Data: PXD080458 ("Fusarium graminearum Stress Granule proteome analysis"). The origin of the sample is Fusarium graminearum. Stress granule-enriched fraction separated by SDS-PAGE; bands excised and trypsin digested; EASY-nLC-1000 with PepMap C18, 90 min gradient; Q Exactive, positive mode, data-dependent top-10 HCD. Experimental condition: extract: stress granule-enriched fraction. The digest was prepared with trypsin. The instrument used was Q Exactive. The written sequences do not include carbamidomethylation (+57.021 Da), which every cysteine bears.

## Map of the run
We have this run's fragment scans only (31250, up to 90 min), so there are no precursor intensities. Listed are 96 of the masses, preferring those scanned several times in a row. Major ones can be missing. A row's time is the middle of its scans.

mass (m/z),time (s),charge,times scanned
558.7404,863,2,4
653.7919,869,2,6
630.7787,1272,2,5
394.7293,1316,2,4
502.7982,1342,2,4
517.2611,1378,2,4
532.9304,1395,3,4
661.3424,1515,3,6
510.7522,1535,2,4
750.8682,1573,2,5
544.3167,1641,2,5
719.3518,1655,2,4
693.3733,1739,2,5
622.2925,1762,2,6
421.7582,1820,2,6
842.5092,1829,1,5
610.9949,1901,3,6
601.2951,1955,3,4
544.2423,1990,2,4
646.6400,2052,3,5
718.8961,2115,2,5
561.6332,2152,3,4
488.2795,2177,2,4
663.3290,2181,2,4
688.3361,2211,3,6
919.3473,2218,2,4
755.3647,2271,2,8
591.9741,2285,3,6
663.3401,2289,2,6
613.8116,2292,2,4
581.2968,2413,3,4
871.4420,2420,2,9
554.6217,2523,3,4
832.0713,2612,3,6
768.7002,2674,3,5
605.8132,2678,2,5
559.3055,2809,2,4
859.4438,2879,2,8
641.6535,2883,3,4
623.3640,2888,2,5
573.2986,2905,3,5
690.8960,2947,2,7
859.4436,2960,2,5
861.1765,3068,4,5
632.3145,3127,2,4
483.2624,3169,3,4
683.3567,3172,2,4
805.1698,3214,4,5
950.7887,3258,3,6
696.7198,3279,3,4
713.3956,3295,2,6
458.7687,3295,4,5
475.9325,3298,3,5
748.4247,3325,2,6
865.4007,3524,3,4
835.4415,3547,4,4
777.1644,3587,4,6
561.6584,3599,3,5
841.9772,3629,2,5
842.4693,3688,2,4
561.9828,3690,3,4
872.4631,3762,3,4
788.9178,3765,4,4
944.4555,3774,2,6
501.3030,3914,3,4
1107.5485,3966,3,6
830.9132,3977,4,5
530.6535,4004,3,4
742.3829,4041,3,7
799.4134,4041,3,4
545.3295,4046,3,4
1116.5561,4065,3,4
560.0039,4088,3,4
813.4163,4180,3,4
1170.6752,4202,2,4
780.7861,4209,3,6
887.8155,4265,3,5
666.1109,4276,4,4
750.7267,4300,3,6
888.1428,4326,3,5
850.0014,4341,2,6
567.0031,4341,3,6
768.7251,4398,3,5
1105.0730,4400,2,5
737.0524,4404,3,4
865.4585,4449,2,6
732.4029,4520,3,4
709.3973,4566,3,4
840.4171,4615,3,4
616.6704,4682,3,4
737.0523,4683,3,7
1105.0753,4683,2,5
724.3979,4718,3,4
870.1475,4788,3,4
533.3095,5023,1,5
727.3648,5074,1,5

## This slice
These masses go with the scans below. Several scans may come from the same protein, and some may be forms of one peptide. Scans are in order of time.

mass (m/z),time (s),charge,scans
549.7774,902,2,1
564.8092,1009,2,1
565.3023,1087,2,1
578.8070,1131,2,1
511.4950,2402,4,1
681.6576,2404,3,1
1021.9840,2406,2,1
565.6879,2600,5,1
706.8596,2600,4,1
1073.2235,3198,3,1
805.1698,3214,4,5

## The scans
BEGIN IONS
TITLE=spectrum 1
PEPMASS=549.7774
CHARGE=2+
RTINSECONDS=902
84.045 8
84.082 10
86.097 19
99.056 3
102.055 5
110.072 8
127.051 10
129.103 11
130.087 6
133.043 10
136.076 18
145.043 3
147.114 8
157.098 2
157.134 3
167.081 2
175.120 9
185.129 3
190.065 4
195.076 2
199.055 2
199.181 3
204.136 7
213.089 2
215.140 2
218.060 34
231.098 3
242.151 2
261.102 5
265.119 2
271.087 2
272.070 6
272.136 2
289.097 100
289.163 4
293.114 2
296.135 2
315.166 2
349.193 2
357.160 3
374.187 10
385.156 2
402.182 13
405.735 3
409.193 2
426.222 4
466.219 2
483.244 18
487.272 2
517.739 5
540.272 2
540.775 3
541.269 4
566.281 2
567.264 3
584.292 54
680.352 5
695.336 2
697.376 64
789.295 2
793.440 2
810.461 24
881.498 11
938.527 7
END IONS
Assignment: CGAIITGHNR
How sure: 99%
Protein: adenosine kinase (FUG_LOCUS245057, A0A4U9ETQ3, Gibberella zeae)
Peak labels:
289.097,b3
697.376,y6
584.292,y5
218.060,b2
810.461,y7
86.097,L/I immonium
483.244,y4
402.182,b4
881.498,y8
133.043,a1
374.187,a4
175.120,y1
110.072,H immonium
938.527,y9
680.352,y6-NH3
261.102,a3
289.163,y2
190.065,a2
541.269,parent-NH3²⁺
426.222,y3
157.134,internal AI-CO
567.264,y5-NH3
185.129,internal AI
540.775,parent-H2O²⁺
405.735,y7²⁺
793.440,y7-NH3
242.151,internal GAI
296.135,internal TGH
349.193,y6²⁺
466.219,y4-NH3
272.136,y2-NH3
271.087,b3-H2O
409.193,y3-NH3
566.281,y5-H2O
215.140,internal IT

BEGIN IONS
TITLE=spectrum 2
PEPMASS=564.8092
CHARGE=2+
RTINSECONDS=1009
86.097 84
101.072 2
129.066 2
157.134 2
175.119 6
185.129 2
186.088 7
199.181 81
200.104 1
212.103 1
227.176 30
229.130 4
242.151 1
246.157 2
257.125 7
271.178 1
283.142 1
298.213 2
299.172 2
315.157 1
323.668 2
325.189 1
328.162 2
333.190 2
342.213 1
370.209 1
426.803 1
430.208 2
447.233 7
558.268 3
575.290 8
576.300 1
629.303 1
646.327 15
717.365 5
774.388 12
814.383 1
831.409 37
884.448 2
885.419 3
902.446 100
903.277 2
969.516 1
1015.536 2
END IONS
Assignment: LIAGGAAQNSAR
How sure: 99%
Protein: adenosine kinase (FUG_LOCUS245057, A0A4U9ETQ3, Gibberella zeae)
Peak labels:
902.446,y10
86.097,L/I immonium
199.181,a2
831.409,y9
227.176,b2
646.327,y6
774.388,y8
575.290,y5
186.088,internal AGG
257.125,internal AGGA
447.233,y4
175.119,y1
717.365,y7
229.130,y2-NH3
885.419,y10-NH3
558.268,y5-NH3
298.213,b3
129.066,internal AG
157.134,internal IA-CO
328.162,internal GAAQ
333.190,y3
185.129,internal IA
246.157,y2
430.208,y4-NH3
1015.536,y11
101.072,Q immonium
323.668,y6²⁺
299.172,internal IAGG
814.383,y9-NH3
200.104,internal AQ
242.151,internal IAG
629.303,y6-NH3
315.157,y6-NH3²⁺

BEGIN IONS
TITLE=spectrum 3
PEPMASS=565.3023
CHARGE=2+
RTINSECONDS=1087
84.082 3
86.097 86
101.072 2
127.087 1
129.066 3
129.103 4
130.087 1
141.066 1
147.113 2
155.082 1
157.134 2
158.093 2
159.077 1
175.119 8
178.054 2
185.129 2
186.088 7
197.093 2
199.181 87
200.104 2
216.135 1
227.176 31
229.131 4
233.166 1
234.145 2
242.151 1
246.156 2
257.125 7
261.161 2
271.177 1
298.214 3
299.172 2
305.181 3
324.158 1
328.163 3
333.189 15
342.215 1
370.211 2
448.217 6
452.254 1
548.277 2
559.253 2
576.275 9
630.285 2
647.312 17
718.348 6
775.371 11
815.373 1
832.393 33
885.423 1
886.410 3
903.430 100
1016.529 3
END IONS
Relative to scan 2, this peptide measures about 0.99 Da heavier. The peaks in common include that scan's b2, b3, y1, y2 and y3. Moved by the same mass, divided by the ion's charge: that scan's y4 to 448.217, y5 to 576.275, y6 to 647.312, y6²⁺ to 324.158, y7 to 718.348.
Assignment: LIAGGAAQN[Deamidated]SAR
How sure: 99%
Protein: adenosine kinase (FUG_LOCUS245057, A0A4U9ETQ3, Gibberella zeae)
Peak labels:
903.430,y10
199.181,a2
86.097,L/I immonium
832.393,y9
227.176,b2
647.312,y6
333.189,y3
775.371,y8
576.275,y5
175.119,y1
257.125,internal AGGA
186.088,internal AGG
718.348,y7
448.217,y4
229.131,y2-NH3
886.410,y10-NH3
129.066,internal AG
298.214,b3
328.163,internal GAAQ
157.134,internal IA-CO
101.072,Q immonium
185.129,internal IA
559.253,y5-NH3
246.156,y2
299.172,internal IAGG
200.104,internal AQ
158.093,y1-NH3
630.285,y6-NH3
242.151,internal IAG
324.158,y6²⁺
141.066,internal SA-H2O
885.423,y10-H2O
159.077,internal SA
815.373,y9-NH3

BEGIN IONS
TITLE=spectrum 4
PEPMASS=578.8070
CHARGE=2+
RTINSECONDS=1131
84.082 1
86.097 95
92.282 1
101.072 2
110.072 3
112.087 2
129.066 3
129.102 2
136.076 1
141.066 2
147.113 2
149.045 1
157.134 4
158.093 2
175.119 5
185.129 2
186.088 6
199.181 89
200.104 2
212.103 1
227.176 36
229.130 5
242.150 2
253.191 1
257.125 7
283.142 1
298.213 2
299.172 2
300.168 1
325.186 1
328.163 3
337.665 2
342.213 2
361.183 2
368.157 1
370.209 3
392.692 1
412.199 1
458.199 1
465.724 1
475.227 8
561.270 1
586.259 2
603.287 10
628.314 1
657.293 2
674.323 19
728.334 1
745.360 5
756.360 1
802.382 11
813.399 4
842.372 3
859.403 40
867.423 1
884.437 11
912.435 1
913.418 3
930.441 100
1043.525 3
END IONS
Against scan 2, the neutral mass is about 28.00 Da heavier. The peaks in common include that scan's b2, b3 and y1. Moved by the same mass, divided by the ion's charge: scan 2's y3 to 361.183, y4 to 475.227, y5 to 603.287, y6 to 674.323, y6²⁺ to 337.665.
Assignment: LIAGGAAQNS[Formyl]AR
How sure: 85%
Could also be: something else, probability 15%
Protein: adenosine kinase (FUG_LOCUS245057, A0A4U9ETQ3, Gibberella zeae)
Peak labels:
930.441,y10
86.097,L/I immonium
199.181,a2
859.403,y9
227.176,b2
674.323,y6
802.382,y8
603.287,y5
475.227,y4
257.125,internal AGGA
186.088,internal AGG
745.360,y7
175.119,y1
229.130,y2-NH3
157.134,internal IA-CO
129.066,internal AG
842.372,y9-NH3
913.418,y10-NH3
1043.525,y11
328.163,internal GAAQ
101.072,Q immonium
185.129,internal IA
337.665,y6²⁺
158.093,y1-NH3
299.172,internal IAGG
200.104,internal AQ
242.150,internal IAG
298.213,b3
586.259,y5-NH3
361.183,y3
112.087,R-NH3 immonium
657.293,y6-NH3
465.724,y10²⁺
458.199,y4-NH3
392.692,y8-H2O²⁺
728.334,y7-NH3
912.435,y10-H2O

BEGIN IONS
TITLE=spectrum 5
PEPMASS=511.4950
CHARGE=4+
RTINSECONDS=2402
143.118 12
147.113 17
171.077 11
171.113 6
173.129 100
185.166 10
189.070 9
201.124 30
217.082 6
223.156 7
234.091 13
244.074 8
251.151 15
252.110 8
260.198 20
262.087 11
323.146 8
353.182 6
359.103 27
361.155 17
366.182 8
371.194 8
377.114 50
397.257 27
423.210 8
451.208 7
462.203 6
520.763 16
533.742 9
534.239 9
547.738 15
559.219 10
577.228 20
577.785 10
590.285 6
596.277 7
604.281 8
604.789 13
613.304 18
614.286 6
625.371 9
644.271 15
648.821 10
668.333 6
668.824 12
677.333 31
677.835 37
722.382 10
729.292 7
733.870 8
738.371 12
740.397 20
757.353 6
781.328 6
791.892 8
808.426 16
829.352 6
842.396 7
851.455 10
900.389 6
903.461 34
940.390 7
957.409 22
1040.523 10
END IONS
Assignment: SLCTDLGAANHYDLDHLK
How sure: 99%
Protein: adenosine kinase (FUG_LOCUS245057, A0A4U9ETQ3, Gibberella zeae)
Peak labels:
173.129,a2
377.114,internal CTD
677.835,y12²⁺+i
903.461,y7
677.333,y12²⁺
201.124,b2
359.103,internal CTD-H2O
397.257,y3
740.397,y6
577.228,b5
260.198,y2
613.304,y10²⁺
361.155,b3
147.113,y1
520.763,y8²⁺
251.151,internal HL
604.789,y10-NH3²⁺
234.091,internal CT-CO
143.118,internal LG-CO
668.824,y12-NH3²⁺
262.087,internal CT
1040.523,y8
559.219,b5-H2O
648.821,y11²⁺
577.785,y9²⁺
722.382,y6-H2O
625.371,y5
733.870,y13²⁺
252.110,internal NH
323.146,internal ANH
244.074,internal CT-H2O
223.156,internal HL-CO
462.203,b4
171.113,internal LG
668.333,y12-H2O²⁺
217.082,internal TD

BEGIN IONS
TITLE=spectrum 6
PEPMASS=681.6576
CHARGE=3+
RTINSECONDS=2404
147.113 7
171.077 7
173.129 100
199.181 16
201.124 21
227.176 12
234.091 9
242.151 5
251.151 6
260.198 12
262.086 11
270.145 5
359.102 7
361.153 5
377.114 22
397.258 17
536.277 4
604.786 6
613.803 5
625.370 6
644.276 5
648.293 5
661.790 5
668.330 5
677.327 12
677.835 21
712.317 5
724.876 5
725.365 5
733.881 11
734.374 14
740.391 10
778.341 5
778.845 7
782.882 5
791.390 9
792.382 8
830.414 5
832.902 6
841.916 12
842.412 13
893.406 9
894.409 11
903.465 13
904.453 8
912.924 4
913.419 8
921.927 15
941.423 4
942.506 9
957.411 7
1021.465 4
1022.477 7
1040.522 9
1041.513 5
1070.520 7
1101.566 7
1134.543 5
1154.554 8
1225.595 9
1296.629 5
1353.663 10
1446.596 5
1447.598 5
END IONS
The same neutral mass as scan 5, at another charge and at about the same time. The peaks in common include scan 5's y2, y3, y5, y6, y7, y8, y12²⁺ and y13²⁺.
Assignment: SLCTDLGAANHYDLDHLK
How sure: 99%
Protein: adenosine kinase (FUG_LOCUS245057, A0A4U9ETQ3, Gibberella zeae)
Peak labels:
173.129,a2
377.114,internal CTD
201.124,b2
397.258,y3
921.927,y16²⁺
842.412,y15²⁺+i
903.465,y7
260.198,y2
677.327,y12²⁺
841.916,y15²⁺
733.881,y13²⁺
262.086,internal CT
740.391,y6
1353.663,y12
1225.595,y10
791.390,y14²⁺
234.091,internal CT-CO
1040.522,y8
913.419,y16-NH3²⁺
1154.554,y9
147.113,y1
359.102,internal CTD-H2O
625.370,y5
251.151,internal HL
604.786,y10-NH3²⁺
832.902,y15-H2O²⁺
1296.629,y11
782.882,y14-NH3²⁺
242.151,internal LGA
361.153,b3
668.330,y12-H2O²⁺
724.876,y13-H2O²⁺
725.365,y13-NH3²⁺
912.924,y16-H2O²⁺

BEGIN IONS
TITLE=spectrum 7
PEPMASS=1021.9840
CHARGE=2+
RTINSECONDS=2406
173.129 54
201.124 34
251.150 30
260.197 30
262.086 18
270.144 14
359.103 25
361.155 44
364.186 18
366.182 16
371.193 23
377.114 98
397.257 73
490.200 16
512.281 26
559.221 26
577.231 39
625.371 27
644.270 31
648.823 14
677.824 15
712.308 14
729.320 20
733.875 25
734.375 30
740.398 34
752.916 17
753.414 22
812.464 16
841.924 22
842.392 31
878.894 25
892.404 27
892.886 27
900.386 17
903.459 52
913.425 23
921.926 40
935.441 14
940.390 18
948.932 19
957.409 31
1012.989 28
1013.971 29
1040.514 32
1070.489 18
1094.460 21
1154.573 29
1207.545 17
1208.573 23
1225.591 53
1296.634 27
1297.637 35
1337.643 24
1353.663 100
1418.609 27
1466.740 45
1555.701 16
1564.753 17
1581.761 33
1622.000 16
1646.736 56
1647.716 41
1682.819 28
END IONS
Same neutral mass as scan 6, in a different charge state and at about the same time. The peaks in common include scan 6's y8, y9, y10, y11, y12, y13²⁺, y15²⁺ and y16²⁺.
Assignment: SLCTDLGAANHYDLDHLK
How sure: 99%
Protein: adenosine kinase (FUG_LOCUS245057, A0A4U9ETQ3, Gibberella zeae)
Peak labels:
1353.663,y12
377.114,internal CTD
397.257,y3
1646.736,b15
173.129,a2
1225.591,y10
903.459,y7
1466.740,y13
361.155,b3
921.926,y16²⁺
577.231,b5
1297.637,y11+i
201.124,b2
740.398,y6
1581.761,y14
1040.514,y8
251.150,internal HL
734.375,y13²⁺+i
260.197,y2
1154.573,y9
1012.989,parent-H2O²⁺
1682.819,y15
1418.609,b13
625.371,y5
1296.634,y11
559.221,b5-H2O
512.281,y4
359.103,internal CTD-H2O
733.875,y13²⁺
1208.573,y10-NH3
913.425,y16-NH3²⁺
841.924,y15²⁺
729.320,b7-H2O
948.932,b17²⁺
262.086,internal CT
1564.753,y14-NH3
490.200,internal LCTD
648.823,y11²⁺

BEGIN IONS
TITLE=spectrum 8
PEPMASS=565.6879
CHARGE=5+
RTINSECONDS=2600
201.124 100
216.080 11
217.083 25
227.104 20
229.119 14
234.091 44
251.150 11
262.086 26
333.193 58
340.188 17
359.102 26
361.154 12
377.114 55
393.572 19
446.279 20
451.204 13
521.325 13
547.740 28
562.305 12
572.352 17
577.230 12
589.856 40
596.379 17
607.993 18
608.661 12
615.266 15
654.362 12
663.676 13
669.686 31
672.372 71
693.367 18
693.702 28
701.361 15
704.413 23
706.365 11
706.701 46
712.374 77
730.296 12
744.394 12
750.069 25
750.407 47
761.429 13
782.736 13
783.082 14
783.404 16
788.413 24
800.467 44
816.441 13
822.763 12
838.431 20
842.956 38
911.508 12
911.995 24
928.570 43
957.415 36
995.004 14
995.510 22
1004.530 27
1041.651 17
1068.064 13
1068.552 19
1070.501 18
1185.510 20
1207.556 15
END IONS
Relative to scan 7, this peptide measures about 781.45 Da heavier. The peaks in common include that scan's b2, b3 and b5. Moved by the same mass: scan 7's y2 to 1041.651 (y8 here).
Assignment: SLCTDLGAANHYDLDHLKKPEIWK
How sure: 99%
Protein: adenosine kinase (FUG_LOCUS245057, A0A4U9ETQ3, Gibberella zeae)
Peak labels:
201.124,b2
712.374,y18³⁺
672.372,y5
333.193,y2
377.114,internal CTD
750.407,y19³⁺+i
234.091,internal CT-CO
800.467,y6
928.570,y7
589.856,y9²⁺
842.956,y13²⁺
669.686,y16³⁺
693.702,y17³⁺+i
262.086,internal CT
359.102,internal CTD-H2O
750.069,y19³⁺
217.083,internal TD
788.413,y20³⁺
995.510,y16-NH3²⁺
446.279,y3
227.104,internal PE
393.572,y9³⁺
607.993,y14³⁺
693.367,y17³⁺
1041.651,y8
340.188,internal PEI
229.119,internal DL
1068.064,y18²⁺
761.429,y12²⁺
521.325,y8²⁺
577.230,b5
654.362,y5-H2O
361.154,b3
562.305,y13³⁺
251.150,internal HL

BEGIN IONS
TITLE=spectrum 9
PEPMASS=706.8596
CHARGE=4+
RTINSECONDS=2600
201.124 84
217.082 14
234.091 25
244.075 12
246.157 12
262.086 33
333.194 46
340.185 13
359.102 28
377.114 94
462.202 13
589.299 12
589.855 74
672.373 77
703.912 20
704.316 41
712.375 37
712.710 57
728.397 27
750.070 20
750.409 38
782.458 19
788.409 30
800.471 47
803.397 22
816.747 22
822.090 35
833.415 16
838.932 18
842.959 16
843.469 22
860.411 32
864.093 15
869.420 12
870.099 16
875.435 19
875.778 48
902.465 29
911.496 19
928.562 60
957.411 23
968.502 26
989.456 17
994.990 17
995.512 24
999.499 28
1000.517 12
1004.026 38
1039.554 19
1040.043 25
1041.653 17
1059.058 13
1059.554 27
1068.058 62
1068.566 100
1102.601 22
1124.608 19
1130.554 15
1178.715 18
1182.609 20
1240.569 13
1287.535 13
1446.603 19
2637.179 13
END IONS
The same neutral mass as scan 8, in a different charge state and at about the same time. The peaks in common include that scan's y7, y8, y9²⁺, y13²⁺, y18²⁺, y18³⁺, y19³⁺ and y20³⁺.
Assignment: SLCTDLGAANHYDLDHLKKPEIWK
How sure: 99%
Protein: adenosine kinase (FUG_LOCUS245057, A0A4U9ETQ3, Gibberella zeae)
Peak labels:
1068.566,y18²⁺+i
377.114,internal CTD
201.124,b2
672.373,y5
589.855,y9²⁺
1068.058,y18²⁺
928.562,y7
712.710,y18³⁺+i
875.778,y22³⁺+i
800.471,y6
333.194,y2
750.409,y19³⁺+i
1004.026,y16²⁺
712.375,y18³⁺
822.090,y21³⁺
262.086,internal CT
788.409,y20³⁺
359.102,internal CTD-H2O
1059.554,y18-NH3²⁺
968.502,y15²⁺
234.091,internal CT-CO
995.512,y16-NH3²⁺
703.912,y11²⁺
750.070,y19³⁺
1124.608,y19²⁺
782.458,y6-H2O
911.496,y14²⁺
1039.554,y17²⁺
875.435,y22³⁺
1178.715,y9
1041.653,y8
842.959,y13²⁺
217.082,internal TD
1059.058,y18-H2O²⁺
340.185,internal PEI
462.202,b4
244.075,internal CT-H2O

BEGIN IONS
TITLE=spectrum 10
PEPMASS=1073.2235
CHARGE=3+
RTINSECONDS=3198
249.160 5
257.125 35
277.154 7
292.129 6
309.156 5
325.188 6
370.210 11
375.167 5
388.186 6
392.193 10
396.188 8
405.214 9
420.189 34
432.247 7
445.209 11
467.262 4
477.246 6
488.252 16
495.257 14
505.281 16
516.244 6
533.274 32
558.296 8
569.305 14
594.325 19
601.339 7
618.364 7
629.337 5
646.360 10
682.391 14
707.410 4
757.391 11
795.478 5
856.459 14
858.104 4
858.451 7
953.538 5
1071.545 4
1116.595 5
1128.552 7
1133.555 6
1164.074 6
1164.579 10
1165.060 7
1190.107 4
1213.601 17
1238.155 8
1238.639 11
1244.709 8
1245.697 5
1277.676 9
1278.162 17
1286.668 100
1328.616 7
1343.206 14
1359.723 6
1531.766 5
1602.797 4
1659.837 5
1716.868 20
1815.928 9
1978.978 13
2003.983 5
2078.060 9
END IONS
Assignment: GAQYILPPNSVVYVGGAGDDKYSAILHDAVK
How sure: 99%
Protein: adenosine kinase (FUG_LOCUS245057, A0A4U9ETQ3, Gibberella zeae)
Peak labels:
1286.668,y25²⁺
257.125,b3
420.189,b4
533.274,b5
1716.868,y17
594.325,internal PPNSVV
1278.162,y25-NH3²⁺
505.281,a5
495.257,internal PPNSV
569.305,y5
682.391,y6
1343.206,y26²⁺
1978.978,y19
757.391,y14-H2O²⁺
646.360,b6
392.193,a4
1815.928,y18
1277.676,y25-H2O²⁺
405.214,internal QYI
2078.060,y20
396.188,internal PPNS
1244.709,y11
618.364,a6
277.154,internal YI
432.247,y4
1359.723,y12
516.244,b5-NH3
292.129,internal QY
309.156,internal PPN
953.538,y9
249.160,internal YI-CO
1531.766,y14
1116.595,y10
795.478,y7
1659.837,y16
629.337,b6-NH3
1602.797,y15

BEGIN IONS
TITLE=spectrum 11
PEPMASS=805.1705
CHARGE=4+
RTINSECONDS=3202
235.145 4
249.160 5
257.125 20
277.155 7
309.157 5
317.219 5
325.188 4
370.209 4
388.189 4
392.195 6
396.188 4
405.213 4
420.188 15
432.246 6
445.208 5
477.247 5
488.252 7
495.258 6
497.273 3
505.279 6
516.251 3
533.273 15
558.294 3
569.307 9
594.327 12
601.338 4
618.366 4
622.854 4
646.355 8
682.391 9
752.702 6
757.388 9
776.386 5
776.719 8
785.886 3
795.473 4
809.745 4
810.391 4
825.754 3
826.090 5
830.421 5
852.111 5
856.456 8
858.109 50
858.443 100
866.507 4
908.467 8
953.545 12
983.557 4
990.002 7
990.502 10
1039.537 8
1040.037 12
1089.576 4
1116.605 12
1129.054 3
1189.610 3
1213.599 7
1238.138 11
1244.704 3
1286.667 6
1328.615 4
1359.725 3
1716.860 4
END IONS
The same neutral mass as scan 10, in a different charge state and at about the same time. The peaks in common include that scan's y6, y7, y9, y10, y11, y12, y17 and y25²⁺.
Assignment: GAQYILPPNSVVYVGGAGDDKYSAILHDAVK
How sure: 99%
Protein: adenosine kinase (FUG_LOCUS245057, A0A4U9ETQ3, Gibberella zeae)
Peak labels:
858.443,y25³⁺+i
858.109,y25³⁺
257.125,b3
533.273,b5
420.188,b4
953.545,y9
1040.037,y20²⁺+i
594.327,internal PPNSVV
1116.605,y10
1238.138,y24²⁺
990.502,y19²⁺+i
757.388,y14-H2O²⁺
682.391,y6
569.307,y5
1039.537,y20²⁺
646.355,b6
908.467,y18²⁺
990.002,y19²⁺
277.155,internal YI
392.195,a4
432.246,y4
505.279,a5
1286.667,y25²⁺
495.258,internal PPNSV
249.160,internal YI-CO
826.090,y24³⁺+i
317.219,y3
309.157,internal PPN
830.421,y16²⁺
795.473,y7
396.188,internal PPNS
866.507,y8
405.213,internal QYI
1716.860,y17
618.366,a6
622.854,y11²⁺
1189.610,y23²⁺
1244.704,y11
825.754,y24³⁺
1359.725,y12
516.251,b5-NH3
497.273,internal PNSVV

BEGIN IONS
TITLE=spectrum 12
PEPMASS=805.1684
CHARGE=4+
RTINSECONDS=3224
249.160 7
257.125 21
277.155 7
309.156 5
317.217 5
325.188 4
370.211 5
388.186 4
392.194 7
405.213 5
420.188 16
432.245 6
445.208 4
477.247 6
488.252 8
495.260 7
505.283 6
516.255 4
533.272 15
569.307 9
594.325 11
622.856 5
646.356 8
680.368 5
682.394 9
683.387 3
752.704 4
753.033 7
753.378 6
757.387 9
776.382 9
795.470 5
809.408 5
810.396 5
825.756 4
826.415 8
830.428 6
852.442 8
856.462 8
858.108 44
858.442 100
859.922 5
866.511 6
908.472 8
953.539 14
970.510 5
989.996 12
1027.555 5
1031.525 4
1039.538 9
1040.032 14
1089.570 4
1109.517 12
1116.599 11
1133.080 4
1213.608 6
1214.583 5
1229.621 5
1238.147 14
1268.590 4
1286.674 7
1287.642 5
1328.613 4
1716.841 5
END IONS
Same neutral mass as scan 10, in a different charge state and at about the same time. Shared peaks include that scan's y4, y5, y6, y7, y9, y10, y17 and y25²⁺.
Assignment: GAQYILPPNSVVYVGGAGDDKYSAILHDAVK
How sure: 99%
Protein: adenosine kinase (FUG_LOCUS245057, A0A4U9ETQ3, Gibberella zeae)
Peak labels:
858.442,y25³⁺+i
858.108,y25³⁺
257.125,b3
420.188,b4
533.272,b5
1238.147,y24²⁺
1040.032,y20²⁺+i
953.539,y9
989.996,y19²⁺
594.325,internal PPNSVV
1116.599,y10
682.394,y6
569.307,y5
1039.538,y20²⁺
757.387,y14-H2O²⁺
908.472,y18²⁺
646.356,b6
249.160,internal YI-CO
1286.674,y25²⁺
495.260,internal PPNSV
392.194,a4
277.155,internal YI
432.245,y4
866.511,y8
830.428,y16²⁺
317.217,y3
680.368,y12²⁺
1716.841,y17
1229.621,y24-NH3²⁺
622.856,y11²⁺
795.470,y7
405.213,internal QYI
309.156,internal PPN
825.756,y24³⁺
1133.080,b22²⁺
516.255,b5-NH3

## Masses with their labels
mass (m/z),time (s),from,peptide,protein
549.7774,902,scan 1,CGAIITGHNR,adenosine kinase (A0A4U9ETQ3)
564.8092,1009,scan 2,LIAGGAAQNSAR,adenosine kinase (A0A4U9ETQ3)
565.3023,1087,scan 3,LIAGGAAQN[Deamidated]SAR,adenosine kinase (A0A4U9ETQ3)
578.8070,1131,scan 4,LIAGGAAQNS[Formyl]AR,adenosine kinase (A0A4U9ETQ3)
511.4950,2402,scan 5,SLCTDLGAANHYDLDHLK,adenosine kinase (A0A4U9ETQ3)
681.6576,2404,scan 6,SLCTDLGAANHYDLDHLK,adenosine kinase (A0A4U9ETQ3)
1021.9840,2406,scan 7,SLCTDLGAANHYDLDHLK,adenosine kinase (A0A4U9ETQ3)
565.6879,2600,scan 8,SLCTDLGAANHYDLDHLKKPEIWK,adenosine kinase (A0A4U9ETQ3)
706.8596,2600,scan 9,SLCTDLGAANHYDLDHLKKPEIWK,adenosine kinase (A0A4U9ETQ3)
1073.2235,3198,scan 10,GAQYILPPNSVVYVGGAGDDKYSAILHDAVK,adenosine kinase (A0A4U9ETQ3)
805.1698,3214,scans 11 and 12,GAQYILPPNSVVYVGGAGDDKYSAILHDAVK,adenosine kinase (A0A4U9ETQ3)

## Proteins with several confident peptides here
- Scans 1, 2, 3, 4, 5, 6, 7, 8, 9, 10, 11 and 12: 5 peptides of adenosine kinase (FUG_LOCUS245057, A0A4U9ETQ3, Gibberella zeae). These scans cover residues 141-183 and 202-235 of its 428 residues.